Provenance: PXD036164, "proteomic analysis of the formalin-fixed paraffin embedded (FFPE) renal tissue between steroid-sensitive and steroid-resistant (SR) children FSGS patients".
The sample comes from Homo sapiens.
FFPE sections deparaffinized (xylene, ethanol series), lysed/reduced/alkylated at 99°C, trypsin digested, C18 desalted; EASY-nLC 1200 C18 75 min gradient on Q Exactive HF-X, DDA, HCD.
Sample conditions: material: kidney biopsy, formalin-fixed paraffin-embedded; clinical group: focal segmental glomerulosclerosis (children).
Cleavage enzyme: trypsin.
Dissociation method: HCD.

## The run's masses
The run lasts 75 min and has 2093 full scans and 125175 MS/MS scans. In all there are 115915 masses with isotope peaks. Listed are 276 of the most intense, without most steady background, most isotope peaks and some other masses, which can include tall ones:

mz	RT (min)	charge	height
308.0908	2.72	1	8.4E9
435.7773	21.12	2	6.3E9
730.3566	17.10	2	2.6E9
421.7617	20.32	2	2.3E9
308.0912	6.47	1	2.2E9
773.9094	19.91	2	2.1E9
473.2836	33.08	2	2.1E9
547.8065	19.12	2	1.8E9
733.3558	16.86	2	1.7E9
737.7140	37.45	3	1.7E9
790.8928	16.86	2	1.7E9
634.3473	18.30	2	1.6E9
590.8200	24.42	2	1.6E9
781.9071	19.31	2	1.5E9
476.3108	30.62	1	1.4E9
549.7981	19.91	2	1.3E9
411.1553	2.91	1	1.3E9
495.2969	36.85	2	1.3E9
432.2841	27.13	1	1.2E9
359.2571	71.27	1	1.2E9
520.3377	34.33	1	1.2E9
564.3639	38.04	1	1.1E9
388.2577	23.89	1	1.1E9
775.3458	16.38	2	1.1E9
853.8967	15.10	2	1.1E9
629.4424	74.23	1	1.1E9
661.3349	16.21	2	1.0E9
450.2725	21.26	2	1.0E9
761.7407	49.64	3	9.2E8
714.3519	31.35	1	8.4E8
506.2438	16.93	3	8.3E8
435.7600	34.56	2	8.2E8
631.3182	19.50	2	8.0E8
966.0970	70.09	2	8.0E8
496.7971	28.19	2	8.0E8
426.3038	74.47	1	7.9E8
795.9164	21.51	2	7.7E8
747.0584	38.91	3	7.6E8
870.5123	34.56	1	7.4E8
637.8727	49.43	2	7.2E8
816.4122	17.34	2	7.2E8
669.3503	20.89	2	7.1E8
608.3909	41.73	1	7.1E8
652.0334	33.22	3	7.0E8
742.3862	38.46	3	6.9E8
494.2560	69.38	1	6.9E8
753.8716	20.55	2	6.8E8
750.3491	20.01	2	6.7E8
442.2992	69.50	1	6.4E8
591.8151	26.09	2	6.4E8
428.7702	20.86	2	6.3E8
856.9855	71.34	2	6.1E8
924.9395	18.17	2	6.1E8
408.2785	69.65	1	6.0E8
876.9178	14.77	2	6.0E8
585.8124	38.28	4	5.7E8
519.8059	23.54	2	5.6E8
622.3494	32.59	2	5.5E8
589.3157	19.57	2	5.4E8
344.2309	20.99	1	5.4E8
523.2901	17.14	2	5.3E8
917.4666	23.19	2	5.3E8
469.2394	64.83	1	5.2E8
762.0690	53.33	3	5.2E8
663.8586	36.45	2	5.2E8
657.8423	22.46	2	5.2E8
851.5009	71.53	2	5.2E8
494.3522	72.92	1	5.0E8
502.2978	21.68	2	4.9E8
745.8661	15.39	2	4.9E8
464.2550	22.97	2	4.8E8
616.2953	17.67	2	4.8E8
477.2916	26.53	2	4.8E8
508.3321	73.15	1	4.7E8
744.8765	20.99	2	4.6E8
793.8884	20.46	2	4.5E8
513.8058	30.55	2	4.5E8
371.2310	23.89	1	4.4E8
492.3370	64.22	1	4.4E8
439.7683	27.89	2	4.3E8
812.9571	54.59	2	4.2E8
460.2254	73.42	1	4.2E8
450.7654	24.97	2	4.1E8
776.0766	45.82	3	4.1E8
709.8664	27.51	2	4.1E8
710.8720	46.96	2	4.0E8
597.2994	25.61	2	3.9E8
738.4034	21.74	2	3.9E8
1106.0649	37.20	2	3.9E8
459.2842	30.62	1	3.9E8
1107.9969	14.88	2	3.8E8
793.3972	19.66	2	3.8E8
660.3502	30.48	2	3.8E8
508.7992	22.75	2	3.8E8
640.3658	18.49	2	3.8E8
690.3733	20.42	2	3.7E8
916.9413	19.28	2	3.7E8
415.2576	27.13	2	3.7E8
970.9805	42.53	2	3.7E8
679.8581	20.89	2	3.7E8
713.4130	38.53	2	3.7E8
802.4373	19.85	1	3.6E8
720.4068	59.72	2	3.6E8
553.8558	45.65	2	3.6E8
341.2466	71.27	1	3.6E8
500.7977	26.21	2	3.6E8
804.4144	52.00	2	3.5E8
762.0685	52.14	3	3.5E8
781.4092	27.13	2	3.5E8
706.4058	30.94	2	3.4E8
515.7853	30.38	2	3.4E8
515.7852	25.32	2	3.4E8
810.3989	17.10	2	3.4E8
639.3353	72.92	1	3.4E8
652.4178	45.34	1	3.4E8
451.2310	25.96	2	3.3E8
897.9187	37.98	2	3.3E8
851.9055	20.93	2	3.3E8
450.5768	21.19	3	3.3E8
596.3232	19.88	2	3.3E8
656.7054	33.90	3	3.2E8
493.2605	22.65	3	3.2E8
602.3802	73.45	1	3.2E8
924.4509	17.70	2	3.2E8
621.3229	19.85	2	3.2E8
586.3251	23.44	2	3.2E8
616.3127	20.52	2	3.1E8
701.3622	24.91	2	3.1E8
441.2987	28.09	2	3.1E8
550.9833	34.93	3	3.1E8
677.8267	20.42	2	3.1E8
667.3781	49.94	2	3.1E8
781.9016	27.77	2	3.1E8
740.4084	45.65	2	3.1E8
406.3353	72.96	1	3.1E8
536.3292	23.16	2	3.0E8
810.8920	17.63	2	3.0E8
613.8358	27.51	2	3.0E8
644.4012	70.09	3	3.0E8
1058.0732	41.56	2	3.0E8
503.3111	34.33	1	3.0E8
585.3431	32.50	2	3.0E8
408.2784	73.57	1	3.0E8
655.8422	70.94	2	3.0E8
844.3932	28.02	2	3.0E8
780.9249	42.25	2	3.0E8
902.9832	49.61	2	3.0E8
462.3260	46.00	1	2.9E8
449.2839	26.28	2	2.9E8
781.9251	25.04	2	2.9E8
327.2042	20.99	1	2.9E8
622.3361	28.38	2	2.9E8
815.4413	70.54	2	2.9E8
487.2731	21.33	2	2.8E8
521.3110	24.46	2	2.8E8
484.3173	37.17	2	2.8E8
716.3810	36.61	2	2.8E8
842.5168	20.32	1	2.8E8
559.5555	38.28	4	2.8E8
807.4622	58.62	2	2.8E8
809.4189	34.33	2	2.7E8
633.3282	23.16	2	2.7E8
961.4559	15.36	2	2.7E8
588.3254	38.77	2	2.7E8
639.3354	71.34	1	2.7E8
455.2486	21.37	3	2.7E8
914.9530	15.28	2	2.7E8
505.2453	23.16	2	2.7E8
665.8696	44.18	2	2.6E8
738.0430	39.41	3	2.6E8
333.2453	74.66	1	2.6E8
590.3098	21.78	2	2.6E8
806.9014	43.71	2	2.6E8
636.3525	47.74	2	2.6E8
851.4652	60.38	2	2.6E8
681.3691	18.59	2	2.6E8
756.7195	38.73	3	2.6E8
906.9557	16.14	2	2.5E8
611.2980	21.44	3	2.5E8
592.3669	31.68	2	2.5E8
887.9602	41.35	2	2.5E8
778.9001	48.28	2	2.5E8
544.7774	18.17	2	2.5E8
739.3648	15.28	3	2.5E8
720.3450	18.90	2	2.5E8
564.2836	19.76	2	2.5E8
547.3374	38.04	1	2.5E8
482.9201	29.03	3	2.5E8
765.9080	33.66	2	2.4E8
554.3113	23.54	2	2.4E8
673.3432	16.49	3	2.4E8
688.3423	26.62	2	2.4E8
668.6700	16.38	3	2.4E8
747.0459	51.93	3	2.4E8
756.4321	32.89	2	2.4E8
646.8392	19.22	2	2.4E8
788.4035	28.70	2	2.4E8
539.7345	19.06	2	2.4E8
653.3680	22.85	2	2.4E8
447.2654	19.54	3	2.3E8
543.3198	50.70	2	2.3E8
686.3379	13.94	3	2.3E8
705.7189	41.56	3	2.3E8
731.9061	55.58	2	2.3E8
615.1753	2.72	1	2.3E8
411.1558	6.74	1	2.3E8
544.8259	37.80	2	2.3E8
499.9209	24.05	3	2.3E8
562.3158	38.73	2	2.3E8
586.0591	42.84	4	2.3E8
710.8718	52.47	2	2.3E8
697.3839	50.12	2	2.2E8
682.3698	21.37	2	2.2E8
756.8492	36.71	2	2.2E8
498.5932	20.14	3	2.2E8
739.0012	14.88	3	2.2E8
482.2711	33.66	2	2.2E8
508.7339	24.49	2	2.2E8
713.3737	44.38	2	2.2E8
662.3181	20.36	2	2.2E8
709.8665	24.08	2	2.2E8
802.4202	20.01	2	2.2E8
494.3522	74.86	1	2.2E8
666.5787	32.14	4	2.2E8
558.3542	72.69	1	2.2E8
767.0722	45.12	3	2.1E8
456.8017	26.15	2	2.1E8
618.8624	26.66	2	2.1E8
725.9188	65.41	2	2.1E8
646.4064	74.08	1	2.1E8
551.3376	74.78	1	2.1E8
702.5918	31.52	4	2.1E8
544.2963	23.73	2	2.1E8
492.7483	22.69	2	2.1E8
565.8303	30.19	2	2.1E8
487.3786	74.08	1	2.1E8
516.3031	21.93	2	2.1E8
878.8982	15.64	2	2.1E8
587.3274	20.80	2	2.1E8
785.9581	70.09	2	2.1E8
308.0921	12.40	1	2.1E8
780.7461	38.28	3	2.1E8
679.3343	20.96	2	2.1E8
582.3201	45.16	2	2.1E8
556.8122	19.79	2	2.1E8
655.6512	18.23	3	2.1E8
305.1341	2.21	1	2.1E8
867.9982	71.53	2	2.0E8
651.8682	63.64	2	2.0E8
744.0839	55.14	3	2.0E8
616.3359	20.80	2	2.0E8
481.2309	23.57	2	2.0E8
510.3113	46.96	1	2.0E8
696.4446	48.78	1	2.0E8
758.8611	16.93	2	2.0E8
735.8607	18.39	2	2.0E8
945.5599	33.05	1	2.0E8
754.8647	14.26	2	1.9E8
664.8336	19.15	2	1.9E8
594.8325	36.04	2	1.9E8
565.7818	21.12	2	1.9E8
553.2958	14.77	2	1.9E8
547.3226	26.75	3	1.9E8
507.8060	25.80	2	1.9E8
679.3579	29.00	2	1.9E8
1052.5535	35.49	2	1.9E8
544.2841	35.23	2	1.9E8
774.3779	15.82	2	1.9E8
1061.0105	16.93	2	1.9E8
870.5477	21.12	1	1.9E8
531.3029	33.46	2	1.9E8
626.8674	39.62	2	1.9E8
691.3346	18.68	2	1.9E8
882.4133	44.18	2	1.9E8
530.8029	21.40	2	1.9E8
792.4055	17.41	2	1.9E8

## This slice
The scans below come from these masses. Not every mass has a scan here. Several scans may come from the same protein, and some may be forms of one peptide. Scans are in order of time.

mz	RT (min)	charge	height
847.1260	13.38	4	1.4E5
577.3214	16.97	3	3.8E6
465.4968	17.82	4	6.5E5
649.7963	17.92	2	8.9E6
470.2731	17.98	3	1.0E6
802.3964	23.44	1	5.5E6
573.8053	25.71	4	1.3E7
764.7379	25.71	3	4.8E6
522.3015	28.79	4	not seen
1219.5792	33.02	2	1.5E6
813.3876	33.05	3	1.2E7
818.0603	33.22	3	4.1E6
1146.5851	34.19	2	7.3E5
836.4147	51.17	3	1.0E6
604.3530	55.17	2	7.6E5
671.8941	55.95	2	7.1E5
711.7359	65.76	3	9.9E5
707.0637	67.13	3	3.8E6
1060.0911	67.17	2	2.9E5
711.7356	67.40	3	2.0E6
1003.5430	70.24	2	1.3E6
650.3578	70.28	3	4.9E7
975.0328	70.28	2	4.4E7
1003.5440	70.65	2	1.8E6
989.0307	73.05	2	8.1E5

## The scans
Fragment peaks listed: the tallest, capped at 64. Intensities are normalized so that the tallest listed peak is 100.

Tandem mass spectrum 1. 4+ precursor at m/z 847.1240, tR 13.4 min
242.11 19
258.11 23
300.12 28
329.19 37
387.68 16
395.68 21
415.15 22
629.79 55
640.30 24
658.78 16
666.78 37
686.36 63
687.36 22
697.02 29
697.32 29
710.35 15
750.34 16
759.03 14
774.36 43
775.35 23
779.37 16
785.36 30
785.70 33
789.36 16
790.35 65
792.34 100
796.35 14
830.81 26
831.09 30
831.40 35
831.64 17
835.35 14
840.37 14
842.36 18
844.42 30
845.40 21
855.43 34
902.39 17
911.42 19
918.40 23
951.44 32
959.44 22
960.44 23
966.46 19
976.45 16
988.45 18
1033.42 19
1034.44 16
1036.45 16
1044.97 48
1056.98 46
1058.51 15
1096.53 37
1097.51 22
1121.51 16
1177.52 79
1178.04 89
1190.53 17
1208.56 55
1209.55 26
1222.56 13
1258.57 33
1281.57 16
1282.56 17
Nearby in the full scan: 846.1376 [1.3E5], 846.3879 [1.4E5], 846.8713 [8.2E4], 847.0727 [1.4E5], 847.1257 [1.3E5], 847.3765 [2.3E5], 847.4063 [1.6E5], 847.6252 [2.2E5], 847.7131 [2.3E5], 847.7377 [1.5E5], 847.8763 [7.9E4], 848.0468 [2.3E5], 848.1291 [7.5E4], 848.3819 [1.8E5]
Fragment annotation: 790.35 = y14++; 629.79 = b13++; 1258.57 = b13; 1034.44 = y19++
First choice: TPRSLNGDTSGGDGGSSC[Carbamidomethyl]PDSETREAQESGSQR selected as M+3, probability 15% / TPRSLN[Deamidated]GDTSGGDGGSSC[Carbamidomethyl]PDSETREAQESGSQR selected as M+2, probability 5% / TPRSLNGDTSGGDGGSSC[Carbamidomethyl]PDSETREAQ[Deamidated]ESGSQR selected as M+2, probability 5% / TPRSLNGDTSGGDGGSSC[Carbamidomethyl]PDSETREAQESGSQ[Deamidated]R selected as M+2, probability 5%
The extra dalton could be deamidation or an isotope peak.

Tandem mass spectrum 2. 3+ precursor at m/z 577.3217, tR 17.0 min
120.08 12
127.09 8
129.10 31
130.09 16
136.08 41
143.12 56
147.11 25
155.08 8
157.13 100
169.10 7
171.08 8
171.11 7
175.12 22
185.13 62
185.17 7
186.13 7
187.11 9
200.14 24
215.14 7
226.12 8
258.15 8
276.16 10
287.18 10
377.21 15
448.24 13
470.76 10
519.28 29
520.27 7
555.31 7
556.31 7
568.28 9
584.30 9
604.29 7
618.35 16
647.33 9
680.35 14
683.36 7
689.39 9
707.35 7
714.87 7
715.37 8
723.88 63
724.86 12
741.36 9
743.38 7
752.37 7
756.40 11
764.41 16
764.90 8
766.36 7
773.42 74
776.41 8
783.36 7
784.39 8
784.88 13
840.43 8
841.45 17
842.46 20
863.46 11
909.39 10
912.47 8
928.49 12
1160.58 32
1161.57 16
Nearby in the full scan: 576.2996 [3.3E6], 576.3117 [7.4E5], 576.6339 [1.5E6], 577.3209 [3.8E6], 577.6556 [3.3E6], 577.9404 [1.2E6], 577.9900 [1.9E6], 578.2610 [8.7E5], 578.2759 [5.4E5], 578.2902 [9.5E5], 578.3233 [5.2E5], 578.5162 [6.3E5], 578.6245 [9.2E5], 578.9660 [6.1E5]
Fragment annotation: 157.13 = a2; 773.42 = y16++; 723.88 = y15++; 185.13 = b2; 143.12 = internal AV-CO; 1160.58 = y12; 129.10 = y1-H2O; 519.28 = y5; 147.11 = y1; 200.14 = internal GK[Methyl]; 618.35 = y6; 764.41 = y16-H2O++; 130.09 = y1-NH3; 377.21 = y3; 680.35 = y14++; 448.24 = y4; 863.46 = y9; 287.18 = internal SGK[Methyl]; 276.16 = y2; 689.39 = y7; 187.11 = internal VS; 764.90 = y16-NH3++; 258.15 = y2-H2O; 715.37 = y15-NH3++; 776.41 = y8; 714.87 = y15-H2O++; 186.13 = b2 13C; 169.10 = internal PA; 171.11 = internal AV
First choice: ALVSGK[Methyl]PAESSAVAATEK, probability 85%

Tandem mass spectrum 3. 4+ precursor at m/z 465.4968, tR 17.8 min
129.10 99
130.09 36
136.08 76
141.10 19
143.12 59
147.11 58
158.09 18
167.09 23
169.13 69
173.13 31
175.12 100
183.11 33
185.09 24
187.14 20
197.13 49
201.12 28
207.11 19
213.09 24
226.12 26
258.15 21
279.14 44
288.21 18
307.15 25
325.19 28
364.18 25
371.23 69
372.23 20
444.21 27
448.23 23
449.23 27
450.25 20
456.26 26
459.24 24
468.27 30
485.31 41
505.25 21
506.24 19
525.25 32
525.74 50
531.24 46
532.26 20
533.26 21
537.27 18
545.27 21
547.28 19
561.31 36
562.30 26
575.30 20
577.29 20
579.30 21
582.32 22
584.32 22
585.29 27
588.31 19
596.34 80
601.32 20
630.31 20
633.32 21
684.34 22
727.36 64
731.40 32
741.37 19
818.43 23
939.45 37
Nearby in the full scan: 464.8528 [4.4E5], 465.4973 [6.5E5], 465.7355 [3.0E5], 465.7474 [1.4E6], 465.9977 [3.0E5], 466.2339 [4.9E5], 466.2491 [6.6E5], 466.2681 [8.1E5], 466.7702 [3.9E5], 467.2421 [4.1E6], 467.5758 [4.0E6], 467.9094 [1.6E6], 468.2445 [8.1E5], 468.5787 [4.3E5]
Fragment annotation: none made
First choice: unidentified

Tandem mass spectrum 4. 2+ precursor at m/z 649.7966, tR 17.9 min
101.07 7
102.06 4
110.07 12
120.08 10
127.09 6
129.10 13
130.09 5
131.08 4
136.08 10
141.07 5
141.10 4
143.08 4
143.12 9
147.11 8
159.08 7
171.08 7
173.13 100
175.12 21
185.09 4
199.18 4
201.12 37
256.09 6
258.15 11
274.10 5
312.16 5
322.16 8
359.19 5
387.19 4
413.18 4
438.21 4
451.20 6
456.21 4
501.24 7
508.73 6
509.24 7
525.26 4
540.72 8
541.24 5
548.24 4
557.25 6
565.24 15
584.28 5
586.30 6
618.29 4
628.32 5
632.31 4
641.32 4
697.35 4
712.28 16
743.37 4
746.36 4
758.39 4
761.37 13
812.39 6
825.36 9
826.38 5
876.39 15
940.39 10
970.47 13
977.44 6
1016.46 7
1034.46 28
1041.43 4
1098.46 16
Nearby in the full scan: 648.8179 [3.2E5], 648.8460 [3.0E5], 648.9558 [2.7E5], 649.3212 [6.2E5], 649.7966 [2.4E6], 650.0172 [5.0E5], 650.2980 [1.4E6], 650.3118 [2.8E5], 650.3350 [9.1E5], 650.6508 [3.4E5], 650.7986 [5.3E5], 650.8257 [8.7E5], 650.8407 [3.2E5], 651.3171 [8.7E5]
Fragment annotation: 173.13 = a2; 201.12 = b2; 1034.46 = y9-CH4SO; 175.12 = y1; 1098.46 = y9; 712.28 = y5; 876.39 = y7-CH4SO; 565.24 = y4; 761.37 = y6-CH4SO; 940.39 = y7; 825.36 = y6; 322.16 = y2; 540.72 = y9-H2O++; 159.08 = internal GT; 501.24 = y4-CH4SO; 451.20 = y3; 977.44 = y8-CH4SO; 274.10 = internal GTD; 359.19 = b4; 141.07 = internal GT-H2O; 456.21 = b5-H2O; 1041.43 = y8; 102.06 = Imm-E; 131.08 = internal GT-CO; 413.18 = y6++
First choice: SLGTDLM[Oxidation]NEM[Oxidation]R, probability 99%

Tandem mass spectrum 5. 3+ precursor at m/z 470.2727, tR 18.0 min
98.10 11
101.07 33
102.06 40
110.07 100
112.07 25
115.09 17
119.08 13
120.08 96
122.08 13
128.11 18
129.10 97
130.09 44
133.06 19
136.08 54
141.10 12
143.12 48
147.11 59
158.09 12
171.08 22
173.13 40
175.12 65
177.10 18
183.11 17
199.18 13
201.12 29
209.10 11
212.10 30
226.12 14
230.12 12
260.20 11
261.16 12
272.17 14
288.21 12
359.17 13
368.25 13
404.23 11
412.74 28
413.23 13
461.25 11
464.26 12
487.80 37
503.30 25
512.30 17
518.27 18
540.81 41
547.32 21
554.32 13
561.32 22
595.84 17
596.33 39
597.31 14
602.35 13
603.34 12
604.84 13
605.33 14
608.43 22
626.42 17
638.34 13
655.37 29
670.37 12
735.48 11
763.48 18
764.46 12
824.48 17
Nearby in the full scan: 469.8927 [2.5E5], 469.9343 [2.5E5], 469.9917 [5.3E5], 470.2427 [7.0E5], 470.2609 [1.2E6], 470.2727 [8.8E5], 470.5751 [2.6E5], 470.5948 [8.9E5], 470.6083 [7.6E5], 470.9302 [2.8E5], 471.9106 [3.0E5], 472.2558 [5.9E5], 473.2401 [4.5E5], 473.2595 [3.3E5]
Fragment annotation: 129.10 = y1-H2O; 147.11 = y1; 130.09 = y1-NH3; 540.81 = y10++; 173.13 = a2; 596.33 = y11-NH3++; 101.07 = Imm-Q; 212.10 = internal GPG; 655.37 = y12++; 201.12 = b2; 503.30 = y9-H2O++; 183.11 = b2-H2O; 512.30 = y9++; 595.84 = y11-H2O++; 604.84 = y11++; 260.20 = y2
First choice: VTQGPGLRPDQLK, probability 99%

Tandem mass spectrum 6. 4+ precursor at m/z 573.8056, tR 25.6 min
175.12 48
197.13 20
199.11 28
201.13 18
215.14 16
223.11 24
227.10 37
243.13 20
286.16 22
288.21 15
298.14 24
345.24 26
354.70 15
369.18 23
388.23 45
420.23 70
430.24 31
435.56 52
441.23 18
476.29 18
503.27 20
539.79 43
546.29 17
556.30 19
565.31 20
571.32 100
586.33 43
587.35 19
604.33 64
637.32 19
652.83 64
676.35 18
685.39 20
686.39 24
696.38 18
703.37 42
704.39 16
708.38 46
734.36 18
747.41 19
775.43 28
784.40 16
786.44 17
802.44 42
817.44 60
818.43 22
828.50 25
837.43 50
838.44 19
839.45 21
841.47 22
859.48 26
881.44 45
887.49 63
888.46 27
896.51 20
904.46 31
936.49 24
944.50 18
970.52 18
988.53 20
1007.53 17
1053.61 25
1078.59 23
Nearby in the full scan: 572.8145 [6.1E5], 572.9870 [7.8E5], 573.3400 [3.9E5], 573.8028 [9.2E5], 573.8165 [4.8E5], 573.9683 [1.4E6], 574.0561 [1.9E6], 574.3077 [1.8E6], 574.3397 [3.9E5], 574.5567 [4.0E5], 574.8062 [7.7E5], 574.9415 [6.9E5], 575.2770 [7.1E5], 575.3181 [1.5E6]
Fragment annotation: 571.32 = y5; 652.83 = y12++; 887.49 = b8; 435.56 = y12+++; 837.43 = y7; 175.12 = y1; 708.38 = y6; 539.79 = y10++; 586.33 = b6-H2O; 298.14 = internal PEA; 936.49 = y8; 369.18 = internal PEAA; 286.16 = y5++; 988.53 = b9; 970.52 = b9-H2O; 476.29 = b4; 1007.53 = y9; 784.40 = b15-NH3++; 354.70 = y6++
First choice: GYVK[Dimethyl]AGPWTPEAAVEHPEAVR, probability 80%

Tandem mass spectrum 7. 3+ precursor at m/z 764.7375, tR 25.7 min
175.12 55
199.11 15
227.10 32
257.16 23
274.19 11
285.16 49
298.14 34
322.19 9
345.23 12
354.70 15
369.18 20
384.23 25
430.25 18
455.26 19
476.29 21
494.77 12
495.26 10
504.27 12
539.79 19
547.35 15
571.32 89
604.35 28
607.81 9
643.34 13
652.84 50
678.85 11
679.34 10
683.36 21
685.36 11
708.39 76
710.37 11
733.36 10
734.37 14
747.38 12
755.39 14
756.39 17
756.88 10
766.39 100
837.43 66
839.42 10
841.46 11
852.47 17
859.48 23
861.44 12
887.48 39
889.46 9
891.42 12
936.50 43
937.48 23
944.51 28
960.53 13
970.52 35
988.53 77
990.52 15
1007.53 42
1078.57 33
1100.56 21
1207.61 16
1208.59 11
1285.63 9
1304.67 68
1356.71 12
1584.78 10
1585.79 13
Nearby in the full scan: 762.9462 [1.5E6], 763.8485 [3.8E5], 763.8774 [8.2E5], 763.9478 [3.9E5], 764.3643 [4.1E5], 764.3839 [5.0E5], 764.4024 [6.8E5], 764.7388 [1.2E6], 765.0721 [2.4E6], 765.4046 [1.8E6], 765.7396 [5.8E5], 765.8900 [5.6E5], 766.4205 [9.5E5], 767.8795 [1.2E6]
Fragment annotation: 571.32 = y5; 988.53 = b9; 708.39 = y6; 1304.67 = y12; 837.43 = y7; 175.12 = y1; 652.84 = y12++; 936.50 = y8; 1007.53 = y9; 887.48 = b8; 970.52 = b9-H2O; 298.14 = internal PEA; 1078.57 = y10; 227.10 = internal PE; 604.35 = b6; 257.16 = y2-NH3; 476.29 = b4; 369.18 = internal PEAA; 539.79 = y10++; 1207.61 = y11; 199.11 = internal TP; 990.52 = y9-NH3; 354.70 = y6++; 643.34 = b12++; 345.23 = y3; 504.27 = y9++; 1356.71 = b13; 494.77 = b9++; 861.44 = b16++; 678.85 = b13++; 274.19 = y2; 495.26 = y9-H2O++; 607.81 = b11++
First choice: GYVK[Dimethyl]AGPWTPEAAVEHPEAVR, probability 85%

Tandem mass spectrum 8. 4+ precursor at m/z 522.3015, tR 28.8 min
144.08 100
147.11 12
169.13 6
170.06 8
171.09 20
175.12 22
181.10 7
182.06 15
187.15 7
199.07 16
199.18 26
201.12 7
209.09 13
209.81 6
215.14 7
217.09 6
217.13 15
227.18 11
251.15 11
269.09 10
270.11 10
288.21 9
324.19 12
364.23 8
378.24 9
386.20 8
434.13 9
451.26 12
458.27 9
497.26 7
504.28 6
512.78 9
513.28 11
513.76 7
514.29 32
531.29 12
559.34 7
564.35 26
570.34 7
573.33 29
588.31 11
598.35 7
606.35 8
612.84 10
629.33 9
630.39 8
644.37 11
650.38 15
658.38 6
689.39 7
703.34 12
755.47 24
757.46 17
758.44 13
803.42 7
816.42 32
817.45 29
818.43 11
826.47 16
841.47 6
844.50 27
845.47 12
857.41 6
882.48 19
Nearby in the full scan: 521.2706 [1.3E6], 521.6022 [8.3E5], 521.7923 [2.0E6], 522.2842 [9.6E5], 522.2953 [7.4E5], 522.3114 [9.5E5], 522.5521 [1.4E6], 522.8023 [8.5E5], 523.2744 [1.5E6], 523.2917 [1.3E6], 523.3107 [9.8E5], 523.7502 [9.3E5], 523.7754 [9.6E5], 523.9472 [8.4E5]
Fragment annotation: none made
First choice: no confident match

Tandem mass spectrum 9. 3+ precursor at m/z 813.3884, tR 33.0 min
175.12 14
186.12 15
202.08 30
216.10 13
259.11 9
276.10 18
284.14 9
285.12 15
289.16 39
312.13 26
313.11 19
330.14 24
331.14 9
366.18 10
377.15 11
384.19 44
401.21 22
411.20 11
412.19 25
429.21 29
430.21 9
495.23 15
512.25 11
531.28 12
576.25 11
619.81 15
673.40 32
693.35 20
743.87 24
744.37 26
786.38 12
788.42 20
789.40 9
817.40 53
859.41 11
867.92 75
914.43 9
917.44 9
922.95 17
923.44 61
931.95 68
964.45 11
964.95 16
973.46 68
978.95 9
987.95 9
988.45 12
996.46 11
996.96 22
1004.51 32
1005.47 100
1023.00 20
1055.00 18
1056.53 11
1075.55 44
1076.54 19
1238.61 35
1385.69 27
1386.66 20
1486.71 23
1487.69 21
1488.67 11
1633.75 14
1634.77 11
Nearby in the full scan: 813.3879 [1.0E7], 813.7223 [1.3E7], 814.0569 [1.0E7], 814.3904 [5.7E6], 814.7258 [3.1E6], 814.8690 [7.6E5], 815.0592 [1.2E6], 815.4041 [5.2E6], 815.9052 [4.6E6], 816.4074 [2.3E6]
Fragment annotation: 1005.47 = y16++; 867.92 = y14++; 931.95 = y15++; 923.44 = y15-NH3++; 817.40 = y13++; 1075.55 = y9; 289.16 = y2; 1238.61 = y10; 1004.51 = y8; 673.40 = y5; 202.08 = internal SN; 429.21 = b5; 1385.69 = y11; 312.13 = b4-H2O; 412.19 = b5-NH3; 743.87 = y12++; 330.14 = b4; 1486.71 = y12; 401.21 = a5; 996.96 = y16-NH3++; 693.35 = y11++; 788.42 = y6; 313.11 = b4-NH3; 276.10 = internal M[Oxidation]Q; 1055.00 = y17++; 922.95 = y15-H2O++; 619.81 = y10++; 175.12 = y1; 216.10 = b3; 531.28 = y4; 512.25 = b6-CH4SO; 996.46 = y16-H2O++; 576.25 = b6; 411.20 = b5-H2O; 377.15 = internal M[Oxidation]QT; 859.41 = y14-NH3++; 259.11 = internal GSN
First choice: AGSNVM[Oxidation]QTFTFYASEDK[Methyl]LENR, probability 65% / AGSNVM[Oxidation]QTFTFYASEDKLE[Methyl]NR, probability 25%
Too few site-determining ions to place the modification firmly.

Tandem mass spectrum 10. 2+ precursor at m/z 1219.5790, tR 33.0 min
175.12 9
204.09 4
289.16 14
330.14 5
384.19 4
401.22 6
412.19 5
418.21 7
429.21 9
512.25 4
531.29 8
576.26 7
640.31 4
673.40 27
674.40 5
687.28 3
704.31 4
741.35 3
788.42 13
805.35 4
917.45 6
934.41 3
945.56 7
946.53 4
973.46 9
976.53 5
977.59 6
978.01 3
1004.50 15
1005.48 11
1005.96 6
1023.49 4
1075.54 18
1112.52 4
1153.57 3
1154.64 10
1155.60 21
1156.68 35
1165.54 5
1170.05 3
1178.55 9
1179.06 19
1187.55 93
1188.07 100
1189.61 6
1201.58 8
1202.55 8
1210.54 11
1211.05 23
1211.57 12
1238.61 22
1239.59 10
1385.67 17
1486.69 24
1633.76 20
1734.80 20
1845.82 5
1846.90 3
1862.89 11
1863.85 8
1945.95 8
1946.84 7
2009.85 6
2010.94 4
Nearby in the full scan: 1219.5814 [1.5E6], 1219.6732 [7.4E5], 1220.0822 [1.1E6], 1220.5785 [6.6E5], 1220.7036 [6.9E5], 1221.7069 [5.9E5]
Fragment annotation: 673.40 = y5; 1211.05 = prec-NH3++; 1238.61 = y10; 1075.54 = y9; 1385.67 = y11; 1004.50 = y8; 289.16 = y2; 788.42 = y6; 1862.89 = y15; 1005.48 = y16++; 175.12 = y1; 429.21 = b5; 1945.95 = y16-CH4SO; 531.29 = y4; 418.21 = y3; 576.26 = b6; 401.22 = a5; 330.14 = b4; 412.19 = b5-NH3; 512.25 = b6-CH4SO; 805.35 = b8; 704.31 = b7; 640.31 = b7-CH4SO; 934.41 = b9-H2O; 687.28 = b7-NH3
First choice: AGSNVM[Oxidation]QTFTFYASEDK[Methyl]LENR, probability 90%

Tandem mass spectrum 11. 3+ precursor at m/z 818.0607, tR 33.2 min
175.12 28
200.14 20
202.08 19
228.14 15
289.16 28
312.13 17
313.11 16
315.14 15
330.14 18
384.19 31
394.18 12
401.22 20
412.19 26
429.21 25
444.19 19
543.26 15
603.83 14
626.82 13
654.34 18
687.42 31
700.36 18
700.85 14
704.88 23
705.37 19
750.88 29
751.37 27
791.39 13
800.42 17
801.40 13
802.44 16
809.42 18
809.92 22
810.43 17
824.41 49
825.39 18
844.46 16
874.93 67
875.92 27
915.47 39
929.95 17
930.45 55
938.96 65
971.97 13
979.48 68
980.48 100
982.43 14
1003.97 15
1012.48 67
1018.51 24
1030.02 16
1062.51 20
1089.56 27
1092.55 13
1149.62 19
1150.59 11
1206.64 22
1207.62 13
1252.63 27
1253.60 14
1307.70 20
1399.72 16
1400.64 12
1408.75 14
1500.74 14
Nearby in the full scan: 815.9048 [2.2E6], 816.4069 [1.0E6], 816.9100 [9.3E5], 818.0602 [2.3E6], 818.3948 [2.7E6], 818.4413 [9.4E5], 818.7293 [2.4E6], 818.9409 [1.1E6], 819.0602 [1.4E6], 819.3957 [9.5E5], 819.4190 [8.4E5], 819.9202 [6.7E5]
Compared with scan 10, this peptide measures about 14.02 Da heavier. Shared peaks include that scan's b4, b5, y1 and y2. Shifted by that mass: scan 10's y5 to 687.42, y6 to 802.44, y8 to 1018.51, y9 to 1089.56, y10 to 1252.63.
Fragment annotation: 980.48 = y16-CH4SO++; 874.93 = y14++; 1012.48 = y16++; 938.96 = y15++; 930.45 = y15-NH3++; 824.41 = y13++; 687.42 = y5; 750.88 = y12++; 289.16 = y2; 175.12 = y1; 1252.63 = y10; 1089.56 = y9; 412.19 = b5-NH3; 429.21 = b5; 1018.51 = y8; 401.22 = a5; 202.08 = internal SN; 330.14 = b4; 700.36 = y11++; 312.13 = b4-H2O; 929.95 = y15-H2O++; 802.44 = y6; 313.11 = b4-NH3; 1003.97 = y16-NH3++; 1500.74 = y12; 626.82 = y10++
First choice: AGSNVM[Oxidation]QTFTFYASEDK[Dimethyl]LENR, probability 85%

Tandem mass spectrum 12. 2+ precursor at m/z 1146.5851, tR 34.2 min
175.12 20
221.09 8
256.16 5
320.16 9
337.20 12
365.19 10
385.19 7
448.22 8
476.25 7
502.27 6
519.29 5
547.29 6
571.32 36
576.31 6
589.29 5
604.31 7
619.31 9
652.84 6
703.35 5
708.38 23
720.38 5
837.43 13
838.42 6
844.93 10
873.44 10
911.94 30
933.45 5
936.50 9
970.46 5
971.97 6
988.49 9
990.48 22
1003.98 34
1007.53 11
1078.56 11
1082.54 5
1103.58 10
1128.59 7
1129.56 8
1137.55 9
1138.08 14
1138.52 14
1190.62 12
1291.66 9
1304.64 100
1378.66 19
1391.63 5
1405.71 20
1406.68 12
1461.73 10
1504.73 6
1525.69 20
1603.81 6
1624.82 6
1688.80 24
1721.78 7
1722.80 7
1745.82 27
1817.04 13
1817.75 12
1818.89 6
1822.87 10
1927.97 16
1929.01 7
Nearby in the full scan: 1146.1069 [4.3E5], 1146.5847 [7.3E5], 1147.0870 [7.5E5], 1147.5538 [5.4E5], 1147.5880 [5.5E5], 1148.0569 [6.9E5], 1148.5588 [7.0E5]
The same neutral mass as scan 7, in a different charge state, but 9 min later. A modification may sit on another residue here, which would move the fragments between the two sites. Recurring here: scan 7's y1, y5, y6, y7, y8, y9, y10 and y12++.
Fragment annotation: 571.32 = y5; 708.38 = y6; 1405.71 = y13; 175.12 = y1; 1138.08 = prec-NH3++; 837.43 = y7; 1078.56 = y10; 1007.53 = y9; 873.44 = y16++; 844.93 = y15++; 320.16 = b3; 988.49 = b9; 936.50 = y8; 221.09 = b2; 604.31 = b6; 476.25 = b4; 385.19 = internal PWT; 652.84 = y12++; 547.29 = b5; 1818.89 = b17; 703.35 = y13++
First choice: GYVK[Formyl]AGPWTPEAAVEHPEAVR, probability 90%

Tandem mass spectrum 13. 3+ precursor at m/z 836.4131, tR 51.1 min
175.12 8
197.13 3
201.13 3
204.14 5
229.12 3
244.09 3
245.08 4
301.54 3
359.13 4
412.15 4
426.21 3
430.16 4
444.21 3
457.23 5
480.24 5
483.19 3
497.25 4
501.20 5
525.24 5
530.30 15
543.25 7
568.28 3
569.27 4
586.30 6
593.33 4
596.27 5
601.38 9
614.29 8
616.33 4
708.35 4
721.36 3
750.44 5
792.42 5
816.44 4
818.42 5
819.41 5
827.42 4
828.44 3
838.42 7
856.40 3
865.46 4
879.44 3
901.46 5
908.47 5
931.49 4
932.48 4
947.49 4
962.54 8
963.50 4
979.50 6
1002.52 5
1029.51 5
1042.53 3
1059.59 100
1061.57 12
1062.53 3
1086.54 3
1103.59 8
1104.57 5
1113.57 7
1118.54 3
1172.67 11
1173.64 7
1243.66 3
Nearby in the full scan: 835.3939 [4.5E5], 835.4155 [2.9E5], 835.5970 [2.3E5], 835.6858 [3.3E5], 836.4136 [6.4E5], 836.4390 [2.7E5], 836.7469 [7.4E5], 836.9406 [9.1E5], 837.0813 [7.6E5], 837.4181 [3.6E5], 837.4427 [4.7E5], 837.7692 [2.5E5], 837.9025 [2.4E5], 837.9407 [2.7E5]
Fragment annotation: none made
First choice: not identified

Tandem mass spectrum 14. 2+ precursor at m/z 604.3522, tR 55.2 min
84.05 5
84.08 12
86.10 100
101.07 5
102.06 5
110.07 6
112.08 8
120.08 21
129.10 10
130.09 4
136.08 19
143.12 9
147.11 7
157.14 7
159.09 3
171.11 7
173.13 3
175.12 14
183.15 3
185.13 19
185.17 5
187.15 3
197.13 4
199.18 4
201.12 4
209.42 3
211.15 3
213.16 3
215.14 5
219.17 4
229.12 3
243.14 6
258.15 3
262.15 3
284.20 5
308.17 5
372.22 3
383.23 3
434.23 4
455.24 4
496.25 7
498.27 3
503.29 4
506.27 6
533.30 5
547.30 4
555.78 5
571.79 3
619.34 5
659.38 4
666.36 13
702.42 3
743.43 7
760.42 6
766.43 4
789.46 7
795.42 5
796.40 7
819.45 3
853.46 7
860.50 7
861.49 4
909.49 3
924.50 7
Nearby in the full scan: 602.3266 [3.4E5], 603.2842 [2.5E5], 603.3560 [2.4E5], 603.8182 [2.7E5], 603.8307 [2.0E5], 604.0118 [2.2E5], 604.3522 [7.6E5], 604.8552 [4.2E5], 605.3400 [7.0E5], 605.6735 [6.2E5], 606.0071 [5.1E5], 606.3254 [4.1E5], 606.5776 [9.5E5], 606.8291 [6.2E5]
Fragment annotation: 86.10 = Imm-L/I; 120.08 = Imm-F; 185.13 = b2; 175.12 = y1; 143.12 = internal AV-CO; 860.50 = y8-CH4SO; 171.11 = internal AV; 924.50 = y8; 853.46 = y7; 157.14 = a2; 789.46 = y7-CH4SO; 506.27 = y4; 284.20 = b3; 503.29 = y9-H2O++; 766.43 = y6; 702.42 = b7
First choice: LAVASFLALM[Oxidation]R, probability 99%

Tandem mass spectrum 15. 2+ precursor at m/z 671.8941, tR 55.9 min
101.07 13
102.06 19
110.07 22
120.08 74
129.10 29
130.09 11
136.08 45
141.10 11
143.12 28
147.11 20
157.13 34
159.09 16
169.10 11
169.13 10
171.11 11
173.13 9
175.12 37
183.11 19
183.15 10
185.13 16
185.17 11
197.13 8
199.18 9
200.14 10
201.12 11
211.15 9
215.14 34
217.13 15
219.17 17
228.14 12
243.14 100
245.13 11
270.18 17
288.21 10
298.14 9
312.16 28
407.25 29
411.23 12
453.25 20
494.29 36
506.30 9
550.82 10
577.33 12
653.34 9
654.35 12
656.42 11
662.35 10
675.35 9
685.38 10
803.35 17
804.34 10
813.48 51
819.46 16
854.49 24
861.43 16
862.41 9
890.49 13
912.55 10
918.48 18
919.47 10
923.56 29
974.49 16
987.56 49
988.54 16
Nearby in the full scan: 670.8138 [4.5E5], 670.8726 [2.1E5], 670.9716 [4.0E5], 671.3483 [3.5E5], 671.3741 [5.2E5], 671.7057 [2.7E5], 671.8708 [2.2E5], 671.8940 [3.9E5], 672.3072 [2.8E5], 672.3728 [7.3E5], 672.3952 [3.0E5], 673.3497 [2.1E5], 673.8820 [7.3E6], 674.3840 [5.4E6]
Fragment annotation: 243.14 = b2; 987.56 = y9; 494.29 = y9++; 215.14 = a2; 129.10 = y1-H2O; 923.56 = y9-CH4SO; 147.11 = y1; 102.06 = Imm-E; 819.46 = y7; 890.49 = y8; 411.23 = internal EIPA; 577.33 = y5; 130.09 = y1-NH3; 550.82 = y10++; 506.30 = y4; 298.14 = internal PAE; 653.34 = b6
First choice: LEIPAELAVM[Oxidation]LK, probability 99%

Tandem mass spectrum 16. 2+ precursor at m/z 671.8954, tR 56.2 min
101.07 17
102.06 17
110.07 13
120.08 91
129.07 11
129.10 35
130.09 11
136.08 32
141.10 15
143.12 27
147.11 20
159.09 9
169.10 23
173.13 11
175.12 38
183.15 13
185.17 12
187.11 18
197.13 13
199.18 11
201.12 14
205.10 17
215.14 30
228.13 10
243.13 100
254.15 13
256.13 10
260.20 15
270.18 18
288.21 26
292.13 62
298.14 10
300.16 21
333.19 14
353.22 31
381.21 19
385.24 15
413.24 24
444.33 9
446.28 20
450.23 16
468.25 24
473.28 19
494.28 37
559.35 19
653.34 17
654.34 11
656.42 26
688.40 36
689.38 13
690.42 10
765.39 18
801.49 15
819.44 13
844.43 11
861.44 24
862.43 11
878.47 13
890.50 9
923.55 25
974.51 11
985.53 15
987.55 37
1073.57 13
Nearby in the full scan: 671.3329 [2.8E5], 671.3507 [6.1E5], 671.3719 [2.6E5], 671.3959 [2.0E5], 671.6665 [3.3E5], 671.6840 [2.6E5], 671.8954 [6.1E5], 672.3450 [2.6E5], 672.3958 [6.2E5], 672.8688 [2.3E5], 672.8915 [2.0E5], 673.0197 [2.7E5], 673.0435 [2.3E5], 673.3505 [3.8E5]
The same precursor as scan 15 and at about the same time. The peaks in common include scan 15's b2, b6, y1, y8, y9 and y9++.
Fragment annotation: 243.13 = b2; 987.55 = y9; 494.28 = y9++; 129.10 = y1-H2O; 215.14 = a2; 923.55 = y9-CH4SO; 413.24 = internal ELAV; 147.11 = y1; 102.06 = Imm-E; 653.34 = b6; 260.20 = y2; 130.09 = y1-NH3; 690.42 = y6; 298.14 = internal PAE; 890.50 = y8
First choice: LEIPAELAVM[Oxidation]LK, probability 99%

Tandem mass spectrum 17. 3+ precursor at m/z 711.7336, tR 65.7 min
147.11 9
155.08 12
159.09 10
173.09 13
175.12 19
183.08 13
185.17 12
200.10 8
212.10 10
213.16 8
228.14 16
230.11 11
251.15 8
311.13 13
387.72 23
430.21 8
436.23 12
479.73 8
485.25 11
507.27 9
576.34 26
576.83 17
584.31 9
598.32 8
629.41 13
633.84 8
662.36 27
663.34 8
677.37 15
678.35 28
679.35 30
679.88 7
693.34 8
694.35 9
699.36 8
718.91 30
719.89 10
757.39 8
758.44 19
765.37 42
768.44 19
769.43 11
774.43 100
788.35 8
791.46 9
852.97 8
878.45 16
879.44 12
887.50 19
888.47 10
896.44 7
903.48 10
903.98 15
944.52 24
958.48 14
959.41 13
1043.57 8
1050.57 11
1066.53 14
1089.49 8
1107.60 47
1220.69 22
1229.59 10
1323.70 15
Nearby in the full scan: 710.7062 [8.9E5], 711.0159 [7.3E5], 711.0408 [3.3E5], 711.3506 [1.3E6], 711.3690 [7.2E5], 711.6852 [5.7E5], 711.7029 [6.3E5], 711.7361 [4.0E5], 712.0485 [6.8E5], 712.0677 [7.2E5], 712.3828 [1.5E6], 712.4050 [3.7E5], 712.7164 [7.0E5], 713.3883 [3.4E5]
Fragment annotation: 718.91 = y13++; 662.36 = y12++; 576.34 = y10++; 944.52 = y18-H2O++; 768.44 = y14++; 175.12 = y1; 228.14 = b2; 1323.70 = y12; 791.46 = y6; 633.84 = y11++; 598.32 = b6
First choice: LNAGEIVIGDGGFVFALEK[Dimethyl]R, probability 35%

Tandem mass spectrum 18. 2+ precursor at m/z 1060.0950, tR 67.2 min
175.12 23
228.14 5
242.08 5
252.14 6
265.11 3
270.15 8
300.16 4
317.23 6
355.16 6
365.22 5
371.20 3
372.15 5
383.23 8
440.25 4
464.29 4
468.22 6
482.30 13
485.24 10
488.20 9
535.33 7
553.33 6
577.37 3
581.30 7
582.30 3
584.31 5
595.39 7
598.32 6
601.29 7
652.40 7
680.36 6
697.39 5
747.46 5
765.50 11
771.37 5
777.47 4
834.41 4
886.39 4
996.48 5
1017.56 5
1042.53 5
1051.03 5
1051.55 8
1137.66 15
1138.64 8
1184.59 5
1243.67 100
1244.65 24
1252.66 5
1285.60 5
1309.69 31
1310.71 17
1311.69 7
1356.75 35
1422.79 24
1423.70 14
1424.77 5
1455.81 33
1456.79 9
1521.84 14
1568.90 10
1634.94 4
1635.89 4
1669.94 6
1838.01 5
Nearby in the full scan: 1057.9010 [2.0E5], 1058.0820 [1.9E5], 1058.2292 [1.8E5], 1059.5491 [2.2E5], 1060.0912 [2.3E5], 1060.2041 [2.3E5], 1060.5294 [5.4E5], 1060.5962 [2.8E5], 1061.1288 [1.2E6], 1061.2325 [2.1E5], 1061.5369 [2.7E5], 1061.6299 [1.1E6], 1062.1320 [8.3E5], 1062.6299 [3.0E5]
Fragment annotation: 1309.69 = y12; 1422.79 = y13; 175.12 = y1; 1137.66 = y10; 1521.84 = y14; 485.24 = b5; 581.30 = b6-NH3; 680.36 = b7-NH3; 598.32 = b6; 317.23 = y2; 468.22 = b5-NH3; 697.39 = b7; 1252.66 = y11; 372.15 = internal NAGE; 228.14 = b2; 1634.94 = y15; 777.47 = y6; 371.20 = internal AGEI
First choice: LNAGEIVIGDGGFVFALEK[Methyl]R, probability 90%

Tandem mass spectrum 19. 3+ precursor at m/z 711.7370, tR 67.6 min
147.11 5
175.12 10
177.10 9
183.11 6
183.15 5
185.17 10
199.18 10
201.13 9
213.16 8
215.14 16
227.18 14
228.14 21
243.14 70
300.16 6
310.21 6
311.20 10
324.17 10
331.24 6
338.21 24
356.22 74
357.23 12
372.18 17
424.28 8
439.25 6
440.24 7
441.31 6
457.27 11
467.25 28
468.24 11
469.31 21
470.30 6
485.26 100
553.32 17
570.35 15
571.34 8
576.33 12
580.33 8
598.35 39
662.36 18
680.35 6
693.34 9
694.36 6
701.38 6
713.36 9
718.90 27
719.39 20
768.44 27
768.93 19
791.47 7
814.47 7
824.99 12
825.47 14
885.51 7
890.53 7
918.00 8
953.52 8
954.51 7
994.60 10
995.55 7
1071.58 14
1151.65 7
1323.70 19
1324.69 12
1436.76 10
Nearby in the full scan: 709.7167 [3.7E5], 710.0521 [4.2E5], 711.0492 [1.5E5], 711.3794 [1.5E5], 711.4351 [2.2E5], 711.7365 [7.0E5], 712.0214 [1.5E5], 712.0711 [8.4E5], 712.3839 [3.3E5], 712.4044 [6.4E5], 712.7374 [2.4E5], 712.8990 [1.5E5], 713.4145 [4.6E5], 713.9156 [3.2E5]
Against scan 18, the neutral mass is about 14.01 Da heavier. Shared peaks include that scan's b2 and y1. Shifted by that mass: that scan's y2 to 331.24, y6 to 791.47, y10 to 1151.65, y12 to 1323.70.
Fragment annotation: 768.44 = y14++; 718.90 = y13++; 228.14 = b2; 1323.70 = y12; 662.36 = y12++; 824.99 = y15++; 1324.69 = b14-H2O; 576.33 = y10++; 175.12 = y1; 953.52 = y18++; 918.00 = y17++; 1151.65 = y10; 791.47 = y6; 331.24 = y2; 300.16 = internal GEI; 470.30 = internal ALEK[Dimethyl]; 680.35 = b7-NH3
First choice: LNAGEIVIGDGGFVFALEK[Dimethyl]R, probability 90%

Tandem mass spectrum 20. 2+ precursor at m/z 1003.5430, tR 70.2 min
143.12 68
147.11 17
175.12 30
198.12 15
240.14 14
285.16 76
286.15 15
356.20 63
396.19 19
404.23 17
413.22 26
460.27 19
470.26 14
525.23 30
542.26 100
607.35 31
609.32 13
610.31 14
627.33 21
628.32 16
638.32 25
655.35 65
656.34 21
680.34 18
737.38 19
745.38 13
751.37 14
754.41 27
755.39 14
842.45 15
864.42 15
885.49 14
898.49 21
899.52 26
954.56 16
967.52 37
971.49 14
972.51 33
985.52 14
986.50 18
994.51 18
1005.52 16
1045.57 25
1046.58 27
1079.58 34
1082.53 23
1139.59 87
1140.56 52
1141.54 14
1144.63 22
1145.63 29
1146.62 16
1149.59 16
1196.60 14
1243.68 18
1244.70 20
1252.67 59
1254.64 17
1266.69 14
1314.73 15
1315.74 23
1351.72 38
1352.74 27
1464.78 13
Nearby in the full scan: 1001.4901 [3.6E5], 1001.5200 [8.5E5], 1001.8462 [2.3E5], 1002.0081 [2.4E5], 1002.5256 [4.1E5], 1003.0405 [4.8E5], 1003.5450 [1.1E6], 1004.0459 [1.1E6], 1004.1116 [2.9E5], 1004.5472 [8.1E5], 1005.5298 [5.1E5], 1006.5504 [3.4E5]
Fragment annotation: 542.26 = b5; 1139.59 = y11; 285.16 = b2; 143.12 = a1; 655.35 = b6; 356.20 = b3; 1252.67 = y12; 1351.72 = y13; 967.52 = y9; 607.35 = y5; 525.23 = b5-NH3; 754.41 = b7; 413.22 = b4; 638.32 = b6-NH3; 1082.53 = y10; 396.19 = b4-NH3; 460.27 = y4; 737.38 = b7-NH3; 994.51 = prec-H2O++; 147.11 = y1; 1464.78 = y14
First choice: [Carbamidomethyl]-LNAGEIVIGDGGFVFALEK, probability 70%

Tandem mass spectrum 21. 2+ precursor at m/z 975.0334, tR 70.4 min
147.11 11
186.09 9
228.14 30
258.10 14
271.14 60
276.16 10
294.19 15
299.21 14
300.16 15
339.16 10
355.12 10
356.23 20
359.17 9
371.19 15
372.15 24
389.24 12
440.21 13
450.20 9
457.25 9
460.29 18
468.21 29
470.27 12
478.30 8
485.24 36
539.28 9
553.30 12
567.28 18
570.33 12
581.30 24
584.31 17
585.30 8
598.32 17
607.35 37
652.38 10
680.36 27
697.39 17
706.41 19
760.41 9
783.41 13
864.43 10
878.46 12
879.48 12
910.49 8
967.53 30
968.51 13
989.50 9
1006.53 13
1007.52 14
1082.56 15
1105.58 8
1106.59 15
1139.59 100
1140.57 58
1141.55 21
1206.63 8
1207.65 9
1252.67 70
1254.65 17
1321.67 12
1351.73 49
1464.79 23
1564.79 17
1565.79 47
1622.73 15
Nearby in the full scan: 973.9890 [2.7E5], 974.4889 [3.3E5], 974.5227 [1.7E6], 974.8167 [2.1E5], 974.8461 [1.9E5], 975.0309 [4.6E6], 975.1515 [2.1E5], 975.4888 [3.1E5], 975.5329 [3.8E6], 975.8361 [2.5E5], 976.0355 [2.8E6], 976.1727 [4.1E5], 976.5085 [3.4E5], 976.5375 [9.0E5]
Compared with scan 18, this peptide measures about 170.12 Da lighter. The peaks in common include scan 18's b2, b5, b6 and b7. Moved by the same mass: that scan's y2 to 147.11 (y1 here), y6 to 607.35 (y5 here), y10 to 967.53 (y9 here), y11 to 1082.56 (y10 here), y12 to 1139.59 (y11 here).
Fragment annotation: 1139.59 = y11; 1252.67 = y12; 1351.73 = y13; 607.35 = y5; 485.24 = b5; 967.53 = y9; 228.14 = b2; 468.21 = b5-NH3; 680.36 = b7-NH3; 581.30 = b6-NH3; 1464.79 = y14; 706.41 = y6; 460.29 = y4; 697.39 = b7; 598.32 = b6; 1082.56 = y10; 300.16 = internal GEI; 371.19 = internal AGEI; 570.33 = a6; 389.24 = y3; 147.11 = y1; 276.16 = y2; 339.16 = b4-NH3; 457.25 = a5; 186.09 = internal NA; 910.49 = y8
First choice: LNAGEIVIGDGGFVFALEK, probability 99%

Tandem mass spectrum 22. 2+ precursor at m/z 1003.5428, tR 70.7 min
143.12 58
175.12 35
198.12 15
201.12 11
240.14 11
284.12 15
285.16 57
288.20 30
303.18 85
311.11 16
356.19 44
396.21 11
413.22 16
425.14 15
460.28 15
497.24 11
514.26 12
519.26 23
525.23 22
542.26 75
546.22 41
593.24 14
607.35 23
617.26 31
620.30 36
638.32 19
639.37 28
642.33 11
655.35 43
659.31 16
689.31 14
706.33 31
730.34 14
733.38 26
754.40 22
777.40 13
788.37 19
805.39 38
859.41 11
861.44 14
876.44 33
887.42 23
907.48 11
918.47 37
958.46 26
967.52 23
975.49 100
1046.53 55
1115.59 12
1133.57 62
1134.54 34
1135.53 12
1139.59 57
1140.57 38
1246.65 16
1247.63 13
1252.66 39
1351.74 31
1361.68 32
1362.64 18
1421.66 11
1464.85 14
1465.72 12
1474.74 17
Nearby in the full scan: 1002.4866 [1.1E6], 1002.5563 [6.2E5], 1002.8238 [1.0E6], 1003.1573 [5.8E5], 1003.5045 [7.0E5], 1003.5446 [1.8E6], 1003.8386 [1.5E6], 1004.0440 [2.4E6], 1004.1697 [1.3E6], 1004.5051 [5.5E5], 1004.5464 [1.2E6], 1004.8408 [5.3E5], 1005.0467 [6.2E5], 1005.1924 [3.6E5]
Compared with scan 21, this peptide measures about 57.02 Da heavier. Recurring here: that scan's y4, y5, y9, y11, y12 and y13. Shifted by that mass: that scan's b2 to 285.16, b5 to 542.26, b6 to 655.35, b7 to 754.40.
Fragment annotation: 542.26 = b5; 143.12 = a1; 285.16 = b2; 1139.59 = y11; 356.19 = b3; 655.35 = b6; 1252.66 = y12; 1351.74 = y13; 967.52 = y9; 607.35 = y5; 525.23 = b5-NH3; 754.40 = b7; 638.32 = b6-NH3; 413.22 = b4; 460.28 = y4; 514.26 = a5
First choice: [Carbamidomethyl]-LNAGEIVIGDGGFVFALEK, probability 70%

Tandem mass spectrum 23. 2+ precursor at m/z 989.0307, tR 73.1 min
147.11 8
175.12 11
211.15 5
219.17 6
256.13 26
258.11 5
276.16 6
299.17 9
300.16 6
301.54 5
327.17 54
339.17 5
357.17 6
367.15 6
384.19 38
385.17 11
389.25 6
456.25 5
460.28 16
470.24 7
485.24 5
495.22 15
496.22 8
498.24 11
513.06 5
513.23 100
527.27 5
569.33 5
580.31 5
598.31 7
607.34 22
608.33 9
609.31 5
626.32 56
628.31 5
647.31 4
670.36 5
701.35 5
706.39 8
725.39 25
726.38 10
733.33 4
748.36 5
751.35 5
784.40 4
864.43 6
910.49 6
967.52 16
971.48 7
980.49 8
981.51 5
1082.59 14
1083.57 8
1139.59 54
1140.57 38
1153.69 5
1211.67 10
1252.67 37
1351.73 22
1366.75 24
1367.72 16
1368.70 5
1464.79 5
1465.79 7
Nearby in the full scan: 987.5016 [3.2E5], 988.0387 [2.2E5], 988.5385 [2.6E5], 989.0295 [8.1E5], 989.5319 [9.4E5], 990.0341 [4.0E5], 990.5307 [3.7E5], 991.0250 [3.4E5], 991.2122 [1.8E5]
Against scan 21, the neutral mass is about 27.99 Da heavier. Shared peaks include that scan's y4, y5, y8, y9, y11, y12, y13 and y14. Shifted by that mass: scan 21's b2 to 256.13, b5 to 513.23, b6 to 626.32, b7 to 725.39.
Fragment annotation: 513.23 = b5; 626.32 = b6; 1139.59 = y11; 327.17 = b3; 384.19 = b4; 1252.67 = y12; 256.13 = b2; 725.39 = b7; 607.34 = y5; 1351.73 = y13; 967.52 = y9; 460.28 = y4; 495.22 = b5-H2O; 299.17 = a3; 147.11 = y1; 980.49 = prec-NH3++; 1465.79 = y14 13C; 276.16 = y2; 910.49 = y8; 1464.79 = y14; 485.24 = a5
First choice: [Formyl]-LNAGEIVIGDGGFVFALEK, probability 90%

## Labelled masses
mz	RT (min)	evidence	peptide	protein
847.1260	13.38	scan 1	TPRSLNGDTSGGDGGSSC[Carbamidomethyl]PDSETREAQESGSQR selected as M+3 (only a guess)	MYO15B, if the peptide is right
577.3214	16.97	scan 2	ALVSGK[Methyl]PAESSAVAATEK	NDUFA7
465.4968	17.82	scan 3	unknown	-
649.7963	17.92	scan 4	SLGTDLM[Oxidation]NEM[Oxidation]R	ITGB1
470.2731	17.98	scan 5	VTQGPGLRPDQLK	MYO15B
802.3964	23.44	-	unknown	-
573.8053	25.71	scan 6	GYVK[Dimethyl]AGPWTPEAAVEHPEAVR (uncertain)	BHMT, if the peptide is right
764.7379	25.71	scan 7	GYVK[Dimethyl]AGPWTPEAAVEHPEAVR	BHMT
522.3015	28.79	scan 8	unknown	-
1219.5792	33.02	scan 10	AGSNVM[Oxidation]QTFTFYASEDK[Methyl]LENR	BHMT
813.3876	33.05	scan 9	AGSNVM[Oxidation]QTFTFYASEDK[Methyl]LENR (site uncertain)	BHMT
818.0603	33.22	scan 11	AGSNVM[Oxidation]QTFTFYASEDK[Dimethyl]LENR	BHMT
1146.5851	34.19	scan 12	GYVK[Formyl]AGPWTPEAAVEHPEAVR	BHMT
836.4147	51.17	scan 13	unknown	-
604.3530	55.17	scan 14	LAVASFLALM[Oxidation]R	MYO15B
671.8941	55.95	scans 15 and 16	LEIPAELAVM[Oxidation]LK	MYO15B
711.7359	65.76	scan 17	LNAGEIVIGDGGFVFALEK[Dimethyl]R (only a guess)	BHMT, if the peptide is right
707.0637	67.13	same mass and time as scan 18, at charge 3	LNAGEIVIGDGGFVFALEK[Methyl]R	BHMT
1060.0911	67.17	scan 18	LNAGEIVIGDGGFVFALEK[Methyl]R	BHMT
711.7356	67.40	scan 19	LNAGEIVIGDGGFVFALEK[Dimethyl]R	BHMT
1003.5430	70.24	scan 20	[Carbamidomethyl]-LNAGEIVIGDGGFVFALEK (uncertain)	BHMT, if the peptide is right
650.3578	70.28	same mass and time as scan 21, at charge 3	LNAGEIVIGDGGFVFALEK	BHMT
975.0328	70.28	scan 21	LNAGEIVIGDGGFVFALEK	BHMT
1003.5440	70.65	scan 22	[Carbamidomethyl]-LNAGEIVIGDGGFVFALEK (uncertain)	BHMT, if the peptide is right
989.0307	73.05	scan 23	[Formyl]-LNAGEIVIGDGGFVFALEK	BHMT

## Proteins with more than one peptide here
- Scans 5, 14, 15 and 16: 3 peptides of Unconventional myosin-XVB (MYO15B, Q96JP2). These scans cover residues 1487-1498, 2416-2428 and 2662-2672 of its 3096 residues. Scan 1 may belong here too.
- Scans 7, 9, 10, 11, 12, 18, 19, 21 and 23: 4 peptides of Betaine--homocysteine S-methyltransferase 1 (BHMT, Q93088). These scans cover residues 17-57 and 66-86 of its 406 residues. Scans 6, 17, 20 and 22 may belong here too.